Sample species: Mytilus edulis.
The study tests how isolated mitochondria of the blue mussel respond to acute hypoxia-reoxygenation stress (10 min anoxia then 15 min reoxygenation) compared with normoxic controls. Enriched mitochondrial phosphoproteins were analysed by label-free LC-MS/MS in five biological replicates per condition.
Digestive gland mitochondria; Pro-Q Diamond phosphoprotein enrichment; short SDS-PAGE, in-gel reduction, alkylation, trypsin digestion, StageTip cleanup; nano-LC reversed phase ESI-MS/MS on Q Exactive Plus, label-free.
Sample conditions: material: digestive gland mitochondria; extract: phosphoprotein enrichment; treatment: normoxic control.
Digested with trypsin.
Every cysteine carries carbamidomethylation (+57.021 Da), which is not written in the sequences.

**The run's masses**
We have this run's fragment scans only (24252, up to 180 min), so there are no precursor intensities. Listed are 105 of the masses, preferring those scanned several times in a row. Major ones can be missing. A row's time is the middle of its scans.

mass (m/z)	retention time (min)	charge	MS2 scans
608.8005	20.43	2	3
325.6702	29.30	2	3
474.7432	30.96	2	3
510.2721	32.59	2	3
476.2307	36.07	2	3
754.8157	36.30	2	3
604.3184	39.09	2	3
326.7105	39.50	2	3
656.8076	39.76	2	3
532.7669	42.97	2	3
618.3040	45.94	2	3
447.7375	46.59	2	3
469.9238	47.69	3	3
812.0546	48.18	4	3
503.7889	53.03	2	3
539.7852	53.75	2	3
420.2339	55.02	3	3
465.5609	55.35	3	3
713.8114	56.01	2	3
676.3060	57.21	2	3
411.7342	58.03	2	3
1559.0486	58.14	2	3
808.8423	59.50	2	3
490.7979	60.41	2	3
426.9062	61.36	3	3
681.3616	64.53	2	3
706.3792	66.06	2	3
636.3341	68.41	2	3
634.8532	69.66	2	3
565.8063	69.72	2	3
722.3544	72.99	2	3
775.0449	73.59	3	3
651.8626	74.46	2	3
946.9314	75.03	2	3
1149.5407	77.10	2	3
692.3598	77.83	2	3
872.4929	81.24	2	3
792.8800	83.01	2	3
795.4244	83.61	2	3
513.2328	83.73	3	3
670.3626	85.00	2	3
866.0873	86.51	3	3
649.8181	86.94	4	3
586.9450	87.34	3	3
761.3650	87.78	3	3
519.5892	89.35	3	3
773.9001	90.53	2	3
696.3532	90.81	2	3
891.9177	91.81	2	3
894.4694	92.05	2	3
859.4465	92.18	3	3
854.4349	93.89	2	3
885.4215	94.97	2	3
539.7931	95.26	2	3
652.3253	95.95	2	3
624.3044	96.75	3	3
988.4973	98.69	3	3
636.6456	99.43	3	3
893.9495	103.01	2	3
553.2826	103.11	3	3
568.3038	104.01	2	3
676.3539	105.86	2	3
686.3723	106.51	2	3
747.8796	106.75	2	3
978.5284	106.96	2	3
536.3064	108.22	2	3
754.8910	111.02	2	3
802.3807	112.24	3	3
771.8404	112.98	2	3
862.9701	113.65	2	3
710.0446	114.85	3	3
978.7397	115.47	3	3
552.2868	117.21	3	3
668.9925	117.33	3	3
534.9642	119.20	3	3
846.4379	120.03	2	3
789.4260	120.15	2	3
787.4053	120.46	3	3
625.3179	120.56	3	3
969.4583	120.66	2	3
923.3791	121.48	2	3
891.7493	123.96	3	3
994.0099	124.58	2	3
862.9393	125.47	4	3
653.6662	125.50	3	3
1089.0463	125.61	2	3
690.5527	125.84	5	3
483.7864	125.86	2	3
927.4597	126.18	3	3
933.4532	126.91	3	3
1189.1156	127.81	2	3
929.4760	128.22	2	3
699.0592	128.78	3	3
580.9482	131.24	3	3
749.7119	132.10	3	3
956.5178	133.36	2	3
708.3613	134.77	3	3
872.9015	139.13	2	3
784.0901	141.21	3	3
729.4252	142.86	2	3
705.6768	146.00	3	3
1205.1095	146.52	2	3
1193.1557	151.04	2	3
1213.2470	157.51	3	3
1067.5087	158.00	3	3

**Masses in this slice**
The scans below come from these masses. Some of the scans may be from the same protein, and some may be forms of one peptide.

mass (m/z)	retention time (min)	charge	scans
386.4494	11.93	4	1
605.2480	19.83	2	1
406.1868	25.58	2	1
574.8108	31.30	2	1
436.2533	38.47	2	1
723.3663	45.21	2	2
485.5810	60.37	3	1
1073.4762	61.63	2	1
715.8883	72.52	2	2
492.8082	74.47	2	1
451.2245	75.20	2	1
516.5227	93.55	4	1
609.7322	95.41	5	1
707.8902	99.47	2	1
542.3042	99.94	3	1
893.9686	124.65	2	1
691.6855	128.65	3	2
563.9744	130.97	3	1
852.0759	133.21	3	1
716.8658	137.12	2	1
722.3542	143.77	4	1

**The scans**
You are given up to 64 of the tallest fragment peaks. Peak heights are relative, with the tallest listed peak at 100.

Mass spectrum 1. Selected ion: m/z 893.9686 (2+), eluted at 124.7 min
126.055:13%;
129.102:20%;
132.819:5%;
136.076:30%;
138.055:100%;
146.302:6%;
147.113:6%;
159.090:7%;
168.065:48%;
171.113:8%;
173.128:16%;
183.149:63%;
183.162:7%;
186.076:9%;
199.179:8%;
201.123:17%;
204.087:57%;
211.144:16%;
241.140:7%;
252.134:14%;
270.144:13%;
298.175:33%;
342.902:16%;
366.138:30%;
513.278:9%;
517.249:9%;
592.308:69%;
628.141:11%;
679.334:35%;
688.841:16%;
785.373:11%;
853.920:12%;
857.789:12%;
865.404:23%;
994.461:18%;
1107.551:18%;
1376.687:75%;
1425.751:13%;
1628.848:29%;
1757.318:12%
Peptide: SLPIPTAIEWSPSFGGK
How sure: very strong, 99%
Alternatives: none
Protein: WDR11 (MEDL_20046, A0A8S3RBU1)
Peak labels:
ion	m/z
y13	1376.687
y6	592.308
y7	679.334
b3	298.175
y8	865.404
y1-H2O	129.102
y10	1107.551
y9	994.461
b2	201.123
a2	173.128
y13 2+	688.841
internal PTA-H2O	252.134
internal PTA	270.144
imm(W)	159.090
y1	147.113

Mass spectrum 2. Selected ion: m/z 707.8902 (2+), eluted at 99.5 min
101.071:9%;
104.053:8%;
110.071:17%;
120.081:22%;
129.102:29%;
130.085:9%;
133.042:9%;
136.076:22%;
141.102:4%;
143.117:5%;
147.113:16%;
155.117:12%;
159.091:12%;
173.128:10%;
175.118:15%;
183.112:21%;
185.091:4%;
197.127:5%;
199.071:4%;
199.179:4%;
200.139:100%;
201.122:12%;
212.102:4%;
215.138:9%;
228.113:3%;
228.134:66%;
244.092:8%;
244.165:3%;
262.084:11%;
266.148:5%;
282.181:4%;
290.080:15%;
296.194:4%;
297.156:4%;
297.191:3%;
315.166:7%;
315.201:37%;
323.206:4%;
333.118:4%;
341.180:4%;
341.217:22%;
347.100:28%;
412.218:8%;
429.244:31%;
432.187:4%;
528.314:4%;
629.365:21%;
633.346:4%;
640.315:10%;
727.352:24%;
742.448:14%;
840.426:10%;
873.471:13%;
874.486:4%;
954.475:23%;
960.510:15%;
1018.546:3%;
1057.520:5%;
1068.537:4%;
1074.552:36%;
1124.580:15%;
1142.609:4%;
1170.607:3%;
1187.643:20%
Peptide: NLINSMLTVNPAK
How sure: very strong, 99%
Alternatives: none
Protein: calcium/calmodulin-dependent protein kinase (MEDL_34569, A0A8S3SJZ9)
Peak labels:
ion	m/z
a2	200.139
b2	228.134
y3	315.201
y10	1074.552
y4	429.244
y1-H2O	129.102
b3	341.217
y6	629.365
y11	1187.643
y1	147.113
y9	960.510
y7	742.448
y8	873.471
y2-NH3	201.122
y1-NH3	130.085
internal LT	215.138
imm(M)	104.053
y4-NH3	412.218
internal INS	315.166
internal LT-H2O	197.127
y10-NH3	1057.520
y5	528.314
b3-H2O	323.206
internal INS-H2O	297.156
internal NP	212.102
y3-H2O	297.191
y11-NH3	1170.607
Looks chimeric with: CEGINISGNFFR, 2+, precursor 707.33. Ions: y1 175.118, b2 290.080, b3 347.100, y5 640.315, y6 727.352, y8 954.475, y10 1124.580

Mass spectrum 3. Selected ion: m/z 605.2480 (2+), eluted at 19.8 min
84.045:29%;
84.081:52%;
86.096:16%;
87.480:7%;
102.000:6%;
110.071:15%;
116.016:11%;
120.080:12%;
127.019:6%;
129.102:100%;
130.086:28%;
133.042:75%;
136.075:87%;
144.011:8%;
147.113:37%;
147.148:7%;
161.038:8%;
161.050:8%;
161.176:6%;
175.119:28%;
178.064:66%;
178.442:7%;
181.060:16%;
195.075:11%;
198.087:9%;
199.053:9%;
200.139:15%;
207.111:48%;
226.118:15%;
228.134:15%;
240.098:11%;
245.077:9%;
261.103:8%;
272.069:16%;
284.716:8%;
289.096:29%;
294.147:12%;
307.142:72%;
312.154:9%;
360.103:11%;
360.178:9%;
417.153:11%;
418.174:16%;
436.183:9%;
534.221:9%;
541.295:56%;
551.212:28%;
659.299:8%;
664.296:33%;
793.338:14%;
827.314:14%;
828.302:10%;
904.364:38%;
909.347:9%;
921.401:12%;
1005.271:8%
Peptide: CQQEIDECK
How sure: very strong, 99%
Alternatives: none
Protein: EGF-like domain-containing protein (MEDL_35513, A0A8S3SZQ0)
Peak labels:
ion	m/z
y1-H2O	129.102
a1	133.042
y2	307.142
imm(K-NH3)	84.081
y7-NH3	904.364
y1	147.113
y5	664.296
b2	289.096
imm(E-H2O)	84.045
y1-NH3	130.086
y4	551.212
b2-NH3	272.069
y3-H2O	418.174
imm(L/I)	86.096
y6	793.338
y7	921.401
b3	417.153
y3	436.183
a2	261.103

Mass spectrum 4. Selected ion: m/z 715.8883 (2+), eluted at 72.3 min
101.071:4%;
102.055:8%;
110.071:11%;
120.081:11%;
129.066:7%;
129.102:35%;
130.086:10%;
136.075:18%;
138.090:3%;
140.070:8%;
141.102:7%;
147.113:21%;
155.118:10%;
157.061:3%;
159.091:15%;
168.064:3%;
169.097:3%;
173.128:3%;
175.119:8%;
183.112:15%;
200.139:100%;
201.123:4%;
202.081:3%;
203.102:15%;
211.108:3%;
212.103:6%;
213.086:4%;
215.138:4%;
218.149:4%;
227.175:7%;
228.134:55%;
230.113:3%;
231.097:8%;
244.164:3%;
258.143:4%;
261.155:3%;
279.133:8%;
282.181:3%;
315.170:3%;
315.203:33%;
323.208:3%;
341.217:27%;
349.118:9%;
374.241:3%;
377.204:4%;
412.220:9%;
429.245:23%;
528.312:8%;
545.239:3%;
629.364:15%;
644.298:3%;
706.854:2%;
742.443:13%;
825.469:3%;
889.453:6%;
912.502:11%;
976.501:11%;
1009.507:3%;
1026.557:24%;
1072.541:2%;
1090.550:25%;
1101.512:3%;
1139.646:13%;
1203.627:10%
Against scan 2, the neutral mass is about 16.00 Da heavier. Shared peaks include scan 2's b2, b3, y1, y3, y4, y5, y6 and y7. Shifted by that mass: that scan's y9 to 976.501, y10 to 1090.550, y11 to 1203.627.
Peptide: NLINSM[+15.9949]LTVNPAK
How sure: very strong, 99%
Alternatives: none
Protein: calcium/calmodulin-dependent protein kinase (MEDL_34569, A0A8S3SJZ9)
Peak labels:
ion	m/z
a2	200.139
b2	228.134
y1-H2O	129.102
y3	315.203
b3	341.217
y10	1090.550
y10-CH4SO	1026.557
y4	429.245
y1	147.113
y6	629.364
y11-CH4SO	1139.646
y7	742.443
y9	976.501
y1-NH3	130.086
y11	1203.627
internal NSM[+15.9949]	349.118
y4-NH3	412.220
y5	528.312
internal PA-CO	141.102
internal LI	227.175
internal NP	212.103
internal LT	215.138
y2-NH3	201.123
y2	218.149
b2-NH3	211.108
b3-H2O	323.208
internal NS	202.081
internal PA	169.097
y10-H2O	1072.541

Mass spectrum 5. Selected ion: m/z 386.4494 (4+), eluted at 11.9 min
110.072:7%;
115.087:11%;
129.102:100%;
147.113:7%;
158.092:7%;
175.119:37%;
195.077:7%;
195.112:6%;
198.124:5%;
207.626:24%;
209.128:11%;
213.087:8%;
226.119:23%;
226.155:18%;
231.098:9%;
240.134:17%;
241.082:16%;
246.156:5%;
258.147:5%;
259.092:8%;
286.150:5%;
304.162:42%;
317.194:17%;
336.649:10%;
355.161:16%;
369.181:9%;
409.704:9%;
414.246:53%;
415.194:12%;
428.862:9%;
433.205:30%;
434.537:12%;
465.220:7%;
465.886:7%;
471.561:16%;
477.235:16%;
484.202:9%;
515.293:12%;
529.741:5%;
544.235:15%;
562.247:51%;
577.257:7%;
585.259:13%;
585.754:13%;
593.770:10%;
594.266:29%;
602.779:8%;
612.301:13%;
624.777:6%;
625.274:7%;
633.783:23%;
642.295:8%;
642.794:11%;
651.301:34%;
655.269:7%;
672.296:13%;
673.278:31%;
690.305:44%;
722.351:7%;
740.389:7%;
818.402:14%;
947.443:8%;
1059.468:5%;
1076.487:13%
Peptide: LKPQEEKQEEER
How sure: very strong, 99%
Alternatives: none
Protein: PSMC1 (MEDL_19007, A0A8S3R9L3)
Peak labels:
ion	m/z
y4	562.247
y5	690.305
y2	304.162
y1	175.119
y10 2+	651.301
y5-NH3	673.278
y3	433.205
y9-NH3 2+	594.266
internal PQ	226.119
internal KP	226.155
internal EK-H2O	240.134
internal EE-H2O	241.082
y11 3+	477.235
internal PQE	355.161
y4-H2O	544.235
y6	818.402
internal PQEEK	612.301
y8	1076.487
y5-H2O	672.296
y10 3+	434.537
y3-H2O	415.194
y10-NH3 2+	642.794
y9-H2O 2+	593.770
y5-H2O 2+	336.649
y6 2+	409.704
internal EE-CO	231.098
internal PQEE	484.202
y7	947.443
y10-H2O 2+	642.295
y9 2+	602.779
internal EE	259.092
y7-H2O 2+	465.220
y1-NH3	158.092
y2-H2O	286.150
y8-H2O 2+	529.741
internal PQ-CO	198.124
y8-NH3	1059.468
internal EK	258.147

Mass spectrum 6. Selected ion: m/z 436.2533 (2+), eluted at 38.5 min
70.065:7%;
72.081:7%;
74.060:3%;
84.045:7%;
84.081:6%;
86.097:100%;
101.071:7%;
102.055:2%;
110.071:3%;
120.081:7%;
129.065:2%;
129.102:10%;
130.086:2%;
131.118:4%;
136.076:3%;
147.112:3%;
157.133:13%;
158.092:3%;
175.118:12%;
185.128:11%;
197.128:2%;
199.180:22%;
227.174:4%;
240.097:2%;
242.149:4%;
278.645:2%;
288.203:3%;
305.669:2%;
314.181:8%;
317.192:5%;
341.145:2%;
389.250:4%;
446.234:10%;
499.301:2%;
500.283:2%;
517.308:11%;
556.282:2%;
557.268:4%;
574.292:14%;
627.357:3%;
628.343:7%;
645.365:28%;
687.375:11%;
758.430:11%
Peptide: LALQEAAR
How sure: very strong, 99%
Alternatives: none
Protein: 26S proteasome non-ATPase regulatory subunit 8 (MEDL_14149, A0A8S3QXG9)
Peak labels:
ion	m/z
imm(L/I)	86.097
y5	574.292
a2	157.133
y1	175.118
b2	185.128
y6	687.375
y4	446.234
imm(Q)	101.071
imm(E-H2O)	84.045
y3	317.192
internal LQ	242.149
y5-NH3	557.268
y1-NH3	158.092
imm(E)	102.055
y5-H2O 2+	278.645
y5-H2O	556.282

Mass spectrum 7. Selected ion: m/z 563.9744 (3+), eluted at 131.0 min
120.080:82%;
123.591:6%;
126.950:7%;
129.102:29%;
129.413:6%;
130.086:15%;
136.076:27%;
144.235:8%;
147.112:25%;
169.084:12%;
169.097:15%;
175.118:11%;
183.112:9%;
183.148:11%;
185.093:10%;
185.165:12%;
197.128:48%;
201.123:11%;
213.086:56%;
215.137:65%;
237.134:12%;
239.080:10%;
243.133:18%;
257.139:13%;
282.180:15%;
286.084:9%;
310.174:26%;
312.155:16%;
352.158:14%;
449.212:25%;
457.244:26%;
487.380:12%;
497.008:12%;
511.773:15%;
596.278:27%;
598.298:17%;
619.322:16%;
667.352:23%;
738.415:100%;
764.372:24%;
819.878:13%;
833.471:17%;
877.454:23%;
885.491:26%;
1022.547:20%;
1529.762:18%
Peptide: unassigned

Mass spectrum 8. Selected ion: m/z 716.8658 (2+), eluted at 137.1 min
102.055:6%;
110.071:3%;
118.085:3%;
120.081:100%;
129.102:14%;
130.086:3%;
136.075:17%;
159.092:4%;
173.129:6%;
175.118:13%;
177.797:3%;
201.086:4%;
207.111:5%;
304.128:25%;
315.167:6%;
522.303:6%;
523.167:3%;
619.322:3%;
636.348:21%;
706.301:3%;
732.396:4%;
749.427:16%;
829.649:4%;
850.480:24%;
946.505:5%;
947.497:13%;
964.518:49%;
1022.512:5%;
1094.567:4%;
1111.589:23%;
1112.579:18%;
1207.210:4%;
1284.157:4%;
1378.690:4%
Peptide: SSFFNTINSIFR
How sure: very weak, 35%
Alternatives: SSFFNTLNSLFR, very weak, 30%; SSFFNTLNSIFR, very weak, 30%
Mass alone cannot separate the I and L versions.
Protein: TLDc domain-containing protein (MEDL_64885, A0A8S3V5Q3)
Peak labels for the first candidate:
ion	m/z
imm(F)	120.081
y8	964.518
b3-H2O	304.128
y7	850.480
y9	1111.589
y5	636.348
y6	749.427
y8-NH3	947.497
y1	175.118
y4	522.303
internal INS	315.167
y8-H2O	946.505
y9-NH3	1094.567
y6-NH3	732.396
y5-NH3	619.322

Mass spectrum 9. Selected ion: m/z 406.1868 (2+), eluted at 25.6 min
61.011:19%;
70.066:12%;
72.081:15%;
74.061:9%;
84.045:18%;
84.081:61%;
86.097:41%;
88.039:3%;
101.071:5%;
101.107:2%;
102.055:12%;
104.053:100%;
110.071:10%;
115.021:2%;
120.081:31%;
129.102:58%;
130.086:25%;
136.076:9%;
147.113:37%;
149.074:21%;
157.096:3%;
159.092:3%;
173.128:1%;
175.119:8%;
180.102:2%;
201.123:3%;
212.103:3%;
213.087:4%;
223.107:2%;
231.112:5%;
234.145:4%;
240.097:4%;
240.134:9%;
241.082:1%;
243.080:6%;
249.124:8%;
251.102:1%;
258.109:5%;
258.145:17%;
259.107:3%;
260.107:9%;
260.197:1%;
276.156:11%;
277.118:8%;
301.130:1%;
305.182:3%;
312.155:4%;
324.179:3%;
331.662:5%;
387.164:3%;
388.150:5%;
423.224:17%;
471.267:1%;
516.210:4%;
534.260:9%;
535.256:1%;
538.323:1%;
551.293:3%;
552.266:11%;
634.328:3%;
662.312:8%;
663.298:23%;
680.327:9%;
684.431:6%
Peptide: unidentified

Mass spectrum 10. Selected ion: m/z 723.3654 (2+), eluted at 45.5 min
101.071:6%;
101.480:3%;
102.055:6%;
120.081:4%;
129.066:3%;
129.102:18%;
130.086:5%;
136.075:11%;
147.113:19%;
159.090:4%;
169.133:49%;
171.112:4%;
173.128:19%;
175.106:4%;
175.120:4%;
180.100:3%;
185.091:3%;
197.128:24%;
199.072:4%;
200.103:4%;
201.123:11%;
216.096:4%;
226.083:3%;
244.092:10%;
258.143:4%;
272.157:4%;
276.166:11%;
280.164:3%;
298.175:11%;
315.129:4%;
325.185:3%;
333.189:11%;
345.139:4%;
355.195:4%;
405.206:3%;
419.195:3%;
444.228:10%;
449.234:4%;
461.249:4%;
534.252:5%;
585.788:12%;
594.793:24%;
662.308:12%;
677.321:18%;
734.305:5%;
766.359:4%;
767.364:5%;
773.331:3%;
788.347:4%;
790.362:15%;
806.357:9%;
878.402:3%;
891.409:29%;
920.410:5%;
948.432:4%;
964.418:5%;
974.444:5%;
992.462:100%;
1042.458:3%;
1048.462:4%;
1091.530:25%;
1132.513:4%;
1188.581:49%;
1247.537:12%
Peptide: SGLPVTTQQEETR
How sure: very strong, 99%
Alternatives: none
Protein: calcium/calmodulin-dependent protein kinase (MEDL_34569, A0A8S3SJZ9)
Peak labels:
ion	m/z
y8	992.462
internal PV-CO	169.133
y10	1188.581
y7	891.409
y9	1091.530
internal PV	197.128
y10 2+	594.793
internal VT-CO	173.128
y6	790.362
y10-H2O 2+	585.788
y5	662.308
internal PVT	298.175
y2	276.166
internal VT	201.123
imm(E)	102.055
imm(Q)	101.071
y4	534.252
y8-H2O	974.444
y1	175.120
b4	355.195
internal GL	171.112
b3	258.143
internal PVT-H2O	280.164
y6-NH3	773.331
y3	405.206

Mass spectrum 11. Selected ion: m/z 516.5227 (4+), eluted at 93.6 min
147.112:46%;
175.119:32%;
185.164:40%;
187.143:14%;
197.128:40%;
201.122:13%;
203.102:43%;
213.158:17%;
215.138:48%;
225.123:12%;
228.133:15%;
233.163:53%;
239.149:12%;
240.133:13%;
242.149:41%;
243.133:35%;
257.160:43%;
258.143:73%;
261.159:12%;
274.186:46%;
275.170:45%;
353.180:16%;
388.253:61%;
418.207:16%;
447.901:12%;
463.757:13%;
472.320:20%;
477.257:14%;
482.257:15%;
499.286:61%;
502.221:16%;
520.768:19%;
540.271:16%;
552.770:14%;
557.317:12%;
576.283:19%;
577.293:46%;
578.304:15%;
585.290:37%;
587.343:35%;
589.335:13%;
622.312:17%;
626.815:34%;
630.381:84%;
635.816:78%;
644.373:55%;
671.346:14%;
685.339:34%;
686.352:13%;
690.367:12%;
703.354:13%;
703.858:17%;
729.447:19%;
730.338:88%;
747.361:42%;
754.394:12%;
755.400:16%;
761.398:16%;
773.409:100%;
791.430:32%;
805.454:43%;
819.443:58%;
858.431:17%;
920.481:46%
Peptide: TEDRLDKIESM[+15.9949]VIELQK
How sure: very strong, 99%
Alternatives: none
Protein: Peroxisomal membrane protein PEX14 (MEDL_43298, A0A8S3TNN7)
Peak labels:
ion	m/z
b6	730.338
y5	630.381
y2-NH3	258.143
y4-H2O	499.286
y3	388.253
y1	147.112
y2	275.170
a2	203.102
y2-H2O	257.160
b10-H2O 2+	585.290
y6	729.447
b7	858.431
b4	502.221
y8 2+	482.257
b8-H2O 2+	477.257

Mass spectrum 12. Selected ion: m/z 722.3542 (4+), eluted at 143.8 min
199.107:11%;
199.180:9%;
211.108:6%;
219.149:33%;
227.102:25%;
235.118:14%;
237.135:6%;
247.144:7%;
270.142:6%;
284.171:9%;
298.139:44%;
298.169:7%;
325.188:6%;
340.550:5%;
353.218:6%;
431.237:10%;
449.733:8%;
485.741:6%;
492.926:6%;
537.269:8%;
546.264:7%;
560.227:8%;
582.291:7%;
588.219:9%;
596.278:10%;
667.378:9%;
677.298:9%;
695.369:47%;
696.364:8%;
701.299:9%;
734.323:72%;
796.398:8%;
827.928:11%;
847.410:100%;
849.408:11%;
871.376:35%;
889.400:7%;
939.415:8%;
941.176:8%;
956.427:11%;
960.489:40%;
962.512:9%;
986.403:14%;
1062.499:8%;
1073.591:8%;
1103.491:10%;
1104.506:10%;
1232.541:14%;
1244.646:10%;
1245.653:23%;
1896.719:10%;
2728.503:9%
Peptide: FVDPHVTCFEPEALGNLIIGMDFHK
How sure: very strong, 99%
Alternatives: none
Protein: calcium/calmodulin-dependent protein kinase (MEDL_34569, A0A8S3SJZ9)
Peak labels:
ion	m/z
y7	847.410
y6	734.323
internal PEA	298.139
y8	960.489
a2	219.149
internal EP	227.102
internal PH	235.118
b10	1232.541
internal EP-CO	199.107
y15 2+	827.928
b8	956.427
b5	596.278
y11	1244.646
b9	1103.491
y3	431.237
y5	677.298
y2	284.171
y9	1073.591
b7	796.398
y4	546.264
b2	247.144
internal HV	237.135

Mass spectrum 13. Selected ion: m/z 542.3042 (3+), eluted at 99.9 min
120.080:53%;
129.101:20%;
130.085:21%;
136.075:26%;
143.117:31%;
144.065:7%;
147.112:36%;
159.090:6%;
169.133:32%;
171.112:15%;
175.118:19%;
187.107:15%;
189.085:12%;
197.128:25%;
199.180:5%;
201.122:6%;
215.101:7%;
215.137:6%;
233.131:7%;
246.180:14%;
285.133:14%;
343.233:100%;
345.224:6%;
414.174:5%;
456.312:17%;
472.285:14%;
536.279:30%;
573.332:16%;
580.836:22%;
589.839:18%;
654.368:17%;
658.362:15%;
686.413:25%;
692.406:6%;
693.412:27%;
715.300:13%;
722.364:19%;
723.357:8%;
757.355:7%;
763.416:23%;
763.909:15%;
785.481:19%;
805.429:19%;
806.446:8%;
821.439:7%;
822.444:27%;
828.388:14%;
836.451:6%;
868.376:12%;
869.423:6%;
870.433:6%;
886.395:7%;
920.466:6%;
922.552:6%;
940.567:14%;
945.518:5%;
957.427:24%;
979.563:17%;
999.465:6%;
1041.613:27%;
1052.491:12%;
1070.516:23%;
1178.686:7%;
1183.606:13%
Peptide: VAEFHTELELLPVK
How sure: very strong, 99%
Alternatives: none
Protein: 26S proteasome non-ATPase regulatory subunit 8 (MEDL_14149, A0A8S3QXG9)
Peak labels:
ion	m/z
y3	343.233
imm(F)	120.080
y1	147.112
a2	143.117
y9	1041.613
y13 2+	763.416
y10-H2O 2+	580.836
y1-NH3	130.085
y1-H2O	129.101
y10 2+	589.839
y11-H2O 2+	654.368
y4	456.312
b2	171.112
y8	940.567
y2	246.180
y8-H2O	922.552
internal EFH	414.174

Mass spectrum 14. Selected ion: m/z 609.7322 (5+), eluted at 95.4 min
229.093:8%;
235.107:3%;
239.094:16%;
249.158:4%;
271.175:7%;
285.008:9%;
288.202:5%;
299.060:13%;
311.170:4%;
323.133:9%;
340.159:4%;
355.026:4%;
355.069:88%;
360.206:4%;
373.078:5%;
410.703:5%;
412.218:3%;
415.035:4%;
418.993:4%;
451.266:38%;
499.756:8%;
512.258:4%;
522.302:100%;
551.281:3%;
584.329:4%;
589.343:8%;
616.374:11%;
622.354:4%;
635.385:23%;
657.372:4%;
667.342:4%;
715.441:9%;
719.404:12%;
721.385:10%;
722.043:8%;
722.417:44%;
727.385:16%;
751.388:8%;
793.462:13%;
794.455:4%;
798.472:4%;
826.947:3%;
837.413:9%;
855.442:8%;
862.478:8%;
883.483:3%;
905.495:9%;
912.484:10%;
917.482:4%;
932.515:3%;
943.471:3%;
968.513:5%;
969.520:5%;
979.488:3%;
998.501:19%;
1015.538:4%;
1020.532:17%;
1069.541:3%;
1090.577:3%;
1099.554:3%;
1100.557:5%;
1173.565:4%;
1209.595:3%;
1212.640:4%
Peptide: NNKPVNTSILTPHVHLLGEDAASIAYIR as its M+1 isotope
How sure: strong, 90%
Alternatives: none
Protein: calcium/calmodulin-dependent protein kinase (MEDL_34569, A0A8S3SJZ9)
Peak labels:
ion	m/z
y4	522.302
y6	722.417
y3	451.266
y5	635.385
b20 3+	727.385
y7	793.462
b8-H2O	837.413
b2	229.093
y2-NH3	271.175
b9 M+1	969.520
y2	288.202
b9	968.513
b3-NH3	340.159
b6	667.342
internal PVN	311.170
internal PHVHL	584.329
internal PVNT	412.218
internal AY	235.107
b16 2+	883.483
b20 2+	1090.577
b15 2+	826.947

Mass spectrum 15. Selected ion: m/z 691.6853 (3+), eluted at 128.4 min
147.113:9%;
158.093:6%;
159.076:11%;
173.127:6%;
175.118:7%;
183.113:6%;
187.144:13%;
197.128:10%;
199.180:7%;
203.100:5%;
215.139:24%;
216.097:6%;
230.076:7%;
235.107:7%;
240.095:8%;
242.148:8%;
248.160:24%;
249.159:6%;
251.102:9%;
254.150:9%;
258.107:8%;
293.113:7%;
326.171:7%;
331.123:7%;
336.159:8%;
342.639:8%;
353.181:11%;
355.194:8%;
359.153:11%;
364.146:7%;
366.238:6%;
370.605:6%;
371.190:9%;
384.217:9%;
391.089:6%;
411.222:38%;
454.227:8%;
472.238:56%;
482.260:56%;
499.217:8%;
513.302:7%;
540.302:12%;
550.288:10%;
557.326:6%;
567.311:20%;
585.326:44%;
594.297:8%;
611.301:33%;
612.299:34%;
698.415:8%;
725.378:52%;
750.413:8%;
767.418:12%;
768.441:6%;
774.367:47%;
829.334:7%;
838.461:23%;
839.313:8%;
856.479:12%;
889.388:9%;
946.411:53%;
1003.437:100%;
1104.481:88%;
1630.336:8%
Peptide: LTEQLISAITGGDYEAYTK
How sure: very strong, 99%
Alternatives: none
Protein: calcium/calmodulin-dependent protein kinase (MEDL_34569, A0A8S3SJZ9)
Peak labels:
ion	m/z
y9	1003.437
y10	1104.481
y4	482.260
b4	472.238
y8	946.411
y6	774.367
b5	585.326
y3	411.222
y5	611.301
y2	248.160
b2	215.139
b8-H2O	838.461
b5-H2O	567.311
a2	187.144
b8	856.479
internal SA	159.076
internal TEQ	359.153
internal EQL-H2O	353.181
b2-H2O	197.128
internal EQL	371.190
y1	147.113
y7	889.388
b4-H2O	454.227
internal EQ	258.107
internal QL	242.148
internal EQ-H2O	240.095
b6	698.415
internal YE	293.113
internal AY	235.107
internal GGD	230.076
b3-H2O	326.171
internal TGGD	331.123
internal TGG	216.097
a5	557.326

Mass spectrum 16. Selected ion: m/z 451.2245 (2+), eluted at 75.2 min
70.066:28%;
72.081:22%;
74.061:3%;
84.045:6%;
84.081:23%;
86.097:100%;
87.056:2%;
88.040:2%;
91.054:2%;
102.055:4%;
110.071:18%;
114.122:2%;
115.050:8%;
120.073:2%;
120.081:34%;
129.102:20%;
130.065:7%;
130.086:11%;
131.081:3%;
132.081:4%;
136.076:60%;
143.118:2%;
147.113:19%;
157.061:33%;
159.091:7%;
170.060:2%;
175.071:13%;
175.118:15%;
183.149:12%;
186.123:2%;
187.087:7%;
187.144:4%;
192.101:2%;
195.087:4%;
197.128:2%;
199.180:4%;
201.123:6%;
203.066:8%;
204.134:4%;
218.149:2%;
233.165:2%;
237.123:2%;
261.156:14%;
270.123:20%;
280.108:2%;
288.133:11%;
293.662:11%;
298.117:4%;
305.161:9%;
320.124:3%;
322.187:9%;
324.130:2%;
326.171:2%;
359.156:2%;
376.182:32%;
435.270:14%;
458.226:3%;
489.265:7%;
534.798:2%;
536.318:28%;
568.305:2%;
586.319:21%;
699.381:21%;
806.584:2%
Peptide: SDYTLFR
How sure: very strong, 99%
Alternatives: none
Protein: Cytochrome P450 (MEDL_31471, A0A8S3SBN5)
Peak labels:
ion	m/z
imm(L/I)	86.097
imm(Y)	136.076
imm(F)	120.081
y4	536.318
y5	699.381
y1	175.118
y3	435.270
a2	175.071
y2	322.187
y2-NH3	305.161
b2	203.066
imm(T)	74.061
imm(D)	88.040

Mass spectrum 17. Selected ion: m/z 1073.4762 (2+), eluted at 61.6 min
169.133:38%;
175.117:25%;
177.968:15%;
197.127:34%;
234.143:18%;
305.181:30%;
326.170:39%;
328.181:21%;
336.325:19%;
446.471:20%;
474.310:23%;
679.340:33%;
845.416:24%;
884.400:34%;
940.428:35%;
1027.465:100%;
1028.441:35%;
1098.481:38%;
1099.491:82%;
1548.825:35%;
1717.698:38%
Peptide: unknown

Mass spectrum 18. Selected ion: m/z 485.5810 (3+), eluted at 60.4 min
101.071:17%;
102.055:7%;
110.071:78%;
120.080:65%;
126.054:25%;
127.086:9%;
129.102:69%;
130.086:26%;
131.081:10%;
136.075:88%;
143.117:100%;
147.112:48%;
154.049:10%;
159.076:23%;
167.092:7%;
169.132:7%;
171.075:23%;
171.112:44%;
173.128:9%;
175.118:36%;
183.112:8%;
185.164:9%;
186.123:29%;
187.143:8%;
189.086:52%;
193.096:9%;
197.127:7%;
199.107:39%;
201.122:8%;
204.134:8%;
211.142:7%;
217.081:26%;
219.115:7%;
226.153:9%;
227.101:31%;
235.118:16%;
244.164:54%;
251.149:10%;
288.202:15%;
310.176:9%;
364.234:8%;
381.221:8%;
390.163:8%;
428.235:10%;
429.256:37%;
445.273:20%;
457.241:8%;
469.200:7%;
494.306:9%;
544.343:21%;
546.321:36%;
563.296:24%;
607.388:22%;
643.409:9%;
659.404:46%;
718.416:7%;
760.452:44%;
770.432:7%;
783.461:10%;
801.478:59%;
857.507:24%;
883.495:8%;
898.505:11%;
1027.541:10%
Peptide: SENPEYQLLHPK
How sure: very strong, 99%
Alternatives: none
Protein: Large ribosomal subunit protein uL29m (MEDL_53668, A0A8S3U6K2)
Peak labels:
ion	m/z
imm(Y)	136.075
imm(H)	110.071
y1-H2O	129.102
y2	244.164
a2	189.086
y1	147.112
b2	217.081
y1-NH3	130.086
y5	607.388
imm(Q)	101.071
y7	898.505
y8	1027.541
y4	494.306
y2-H2O	226.153
internal PEY	390.163
y3	381.221
internal LLH	364.234
imm(E)	102.055
y6-NH3	718.416

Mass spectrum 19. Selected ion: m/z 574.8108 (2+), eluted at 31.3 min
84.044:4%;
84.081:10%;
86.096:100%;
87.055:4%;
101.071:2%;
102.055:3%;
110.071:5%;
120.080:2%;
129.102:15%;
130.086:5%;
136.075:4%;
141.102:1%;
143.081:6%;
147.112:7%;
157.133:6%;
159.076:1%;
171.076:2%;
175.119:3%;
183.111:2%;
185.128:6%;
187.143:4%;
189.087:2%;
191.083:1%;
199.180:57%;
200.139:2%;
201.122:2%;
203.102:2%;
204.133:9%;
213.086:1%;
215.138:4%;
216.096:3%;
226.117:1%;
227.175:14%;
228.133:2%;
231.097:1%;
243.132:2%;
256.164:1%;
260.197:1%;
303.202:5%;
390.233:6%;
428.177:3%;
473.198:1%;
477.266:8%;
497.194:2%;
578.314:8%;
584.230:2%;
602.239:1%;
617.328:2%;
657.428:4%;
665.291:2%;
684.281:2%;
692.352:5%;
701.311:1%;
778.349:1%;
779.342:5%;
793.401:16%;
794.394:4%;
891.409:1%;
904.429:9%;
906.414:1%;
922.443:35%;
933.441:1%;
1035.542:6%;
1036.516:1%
Peptide: IIETNTSSVGK
How sure: very strong, 99%
Alternatives: none
Protein: Palmitoyltransferase (MEDL_36047, A0A8S3SR94)
Peak labels:
ion	m/z
imm(L/I)	86.096
a2	199.180
y9	922.443
y8	793.401
y1-H2O	129.102
b2	227.175
imm(K-NH3)	84.081
y2	204.133
y9-H2O	904.429
y6	578.314
y5	477.266
y1	147.112
y4	390.233
y3	303.202
y7	692.352
y1-NH3	130.086
imm(E-H2O)	84.044
internal IE-CO	215.138
imm(N)	87.055
internal TN	216.096
imm(E)	102.055
internal TS	189.087
internal IE	243.132
internal TS-H2O	171.076
internal ET-CO	203.102
internal ET-H2O	213.086
internal ET	231.097

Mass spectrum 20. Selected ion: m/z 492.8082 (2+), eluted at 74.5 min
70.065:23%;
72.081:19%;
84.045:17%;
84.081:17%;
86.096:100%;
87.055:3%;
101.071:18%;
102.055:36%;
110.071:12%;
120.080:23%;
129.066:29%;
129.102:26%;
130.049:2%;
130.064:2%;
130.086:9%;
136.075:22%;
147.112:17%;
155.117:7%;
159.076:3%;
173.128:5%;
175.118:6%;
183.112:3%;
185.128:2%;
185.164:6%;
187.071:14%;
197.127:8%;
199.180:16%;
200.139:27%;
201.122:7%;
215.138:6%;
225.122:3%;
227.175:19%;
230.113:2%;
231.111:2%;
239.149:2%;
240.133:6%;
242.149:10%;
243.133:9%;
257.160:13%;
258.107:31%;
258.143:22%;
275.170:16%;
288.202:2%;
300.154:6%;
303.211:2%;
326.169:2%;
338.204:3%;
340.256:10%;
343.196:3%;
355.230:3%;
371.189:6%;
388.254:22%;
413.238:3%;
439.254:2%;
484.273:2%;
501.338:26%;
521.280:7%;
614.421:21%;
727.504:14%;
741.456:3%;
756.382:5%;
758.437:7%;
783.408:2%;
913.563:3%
Peptide: AGELILIQK
How sure: very strong, 99%
Alternatives: none
Protein: Protein FAM114A2 (MEDL_60450, A0A8S3V165)
Peak labels:
ion	m/z
imm(L/I)	86.096
imm(E)	102.055
b3	258.107
b2	129.066
y1-H2O	129.102
y4	501.338
y3	388.254
y2-NH3	258.143
y5	614.421
internal LI	227.175
a2	101.071
y1	147.112
imm(K-NH3)	84.081
imm(E-H2O)	84.045
internal LI-CO	199.180
y2	275.170
y6	727.504
internal GE	187.071
y2-H2O	257.160
internal IQ	242.149
internal LIL	340.256
y1-NH3	130.086
internal EL	243.133
internal GEL	300.154
internal EL-CO	215.138
b4	371.189
a4	343.196
internal GE-CO	159.076
internal GELI	413.238
internal EL-H2O	225.122
y8	913.563
internal LIQ	355.230
a3	230.113
b5	484.273

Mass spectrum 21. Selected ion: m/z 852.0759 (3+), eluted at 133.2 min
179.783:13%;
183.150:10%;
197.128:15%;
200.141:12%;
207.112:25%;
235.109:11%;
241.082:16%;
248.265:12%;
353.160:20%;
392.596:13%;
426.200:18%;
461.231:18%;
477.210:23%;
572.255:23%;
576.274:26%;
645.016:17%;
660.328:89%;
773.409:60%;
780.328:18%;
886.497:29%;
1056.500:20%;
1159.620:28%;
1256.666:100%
Peptide: no peptide assigned

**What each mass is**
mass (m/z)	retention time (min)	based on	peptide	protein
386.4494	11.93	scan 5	LKPQEEKQEEER	PSMC1 (A0A8S3R9L3)
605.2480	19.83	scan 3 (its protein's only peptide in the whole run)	CQQEIDECK	EGF-like domain-containing protein (A0A8S3SZQ0) (rests on one peptide)
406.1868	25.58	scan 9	no label	-
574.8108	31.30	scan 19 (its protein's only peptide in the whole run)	IIETNTSSVGK	Palmitoyltransferase (A0A8S3SR94) (rests on one peptide)
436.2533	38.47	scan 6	LALQEAAR	26S proteasome non-ATPase regulatory subunit 8 (A0A8S3QXG9)
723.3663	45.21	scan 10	SGLPVTTQQEETR	calcium/calmodulin-dependent protein kinase (A0A8S3SJZ9)
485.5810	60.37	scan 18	SENPEYQLLHPK	Large ribosomal subunit protein uL29m (A0A8S3U6K2)
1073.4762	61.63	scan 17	no label	-
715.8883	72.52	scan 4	NLINSM[+15.9949]LTVNPAK	calcium/calmodulin-dependent protein kinase (A0A8S3SJZ9)
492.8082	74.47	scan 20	AGELILIQK	Protein FAM114A2 (A0A8S3V165)
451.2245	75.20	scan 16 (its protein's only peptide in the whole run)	SDYTLFR	Cytochrome P450 (A0A8S3SBN5) (rests on one peptide)
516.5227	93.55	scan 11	TEDRLDKIESM[+15.9949]VIELQK	Peroxisomal membrane protein PEX14 (A0A8S3TNN7)
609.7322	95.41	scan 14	NNKPVNTSILTPHVHLLGEDAASIAYIR as its M+1 isotope	calcium/calmodulin-dependent protein kinase (A0A8S3SJZ9)
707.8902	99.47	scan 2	NLINSMLTVNPAK	calcium/calmodulin-dependent protein kinase (A0A8S3SJZ9)
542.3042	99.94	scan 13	VAEFHTELELLPVK	26S proteasome non-ATPase regulatory subunit 8 (A0A8S3QXG9)
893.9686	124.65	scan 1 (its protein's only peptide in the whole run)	SLPIPTAIEWSPSFGGK	WDR11 (A0A8S3RBU1) (rests on one peptide)
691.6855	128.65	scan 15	LTEQLISAITGGDYEAYTK	calcium/calmodulin-dependent protein kinase (A0A8S3SJZ9)
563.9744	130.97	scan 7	no label	-
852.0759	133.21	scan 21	no label	-
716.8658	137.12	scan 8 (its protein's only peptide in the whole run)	SSFFNTINSIFR (I or L uncertain)	TLDc domain-containing protein (A0A8S3V5Q3) (rests on one peptide)
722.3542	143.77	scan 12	FVDPHVTCFEPEALGNLIIGMDFHK	calcium/calmodulin-dependent protein kinase (A0A8S3SJZ9)

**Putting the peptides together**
- Scans 2, 4, 10, 12, 14 and 15: 5 peptides of calcium/calmodulin-dependent protein kinase (MEDL_34569, A0A8S3SJZ9). These scans cover residues 182-194, 311-354, 364-391 and 399-411 of its 570 residues.
- Scans 6 and 13: 2 peptides of 26S proteasome non-ATPase regulatory subunit 8 (MEDL_14149, A0A8S3QXG9). These scans cover residues 121-134 and 198-205 of its 242 residues.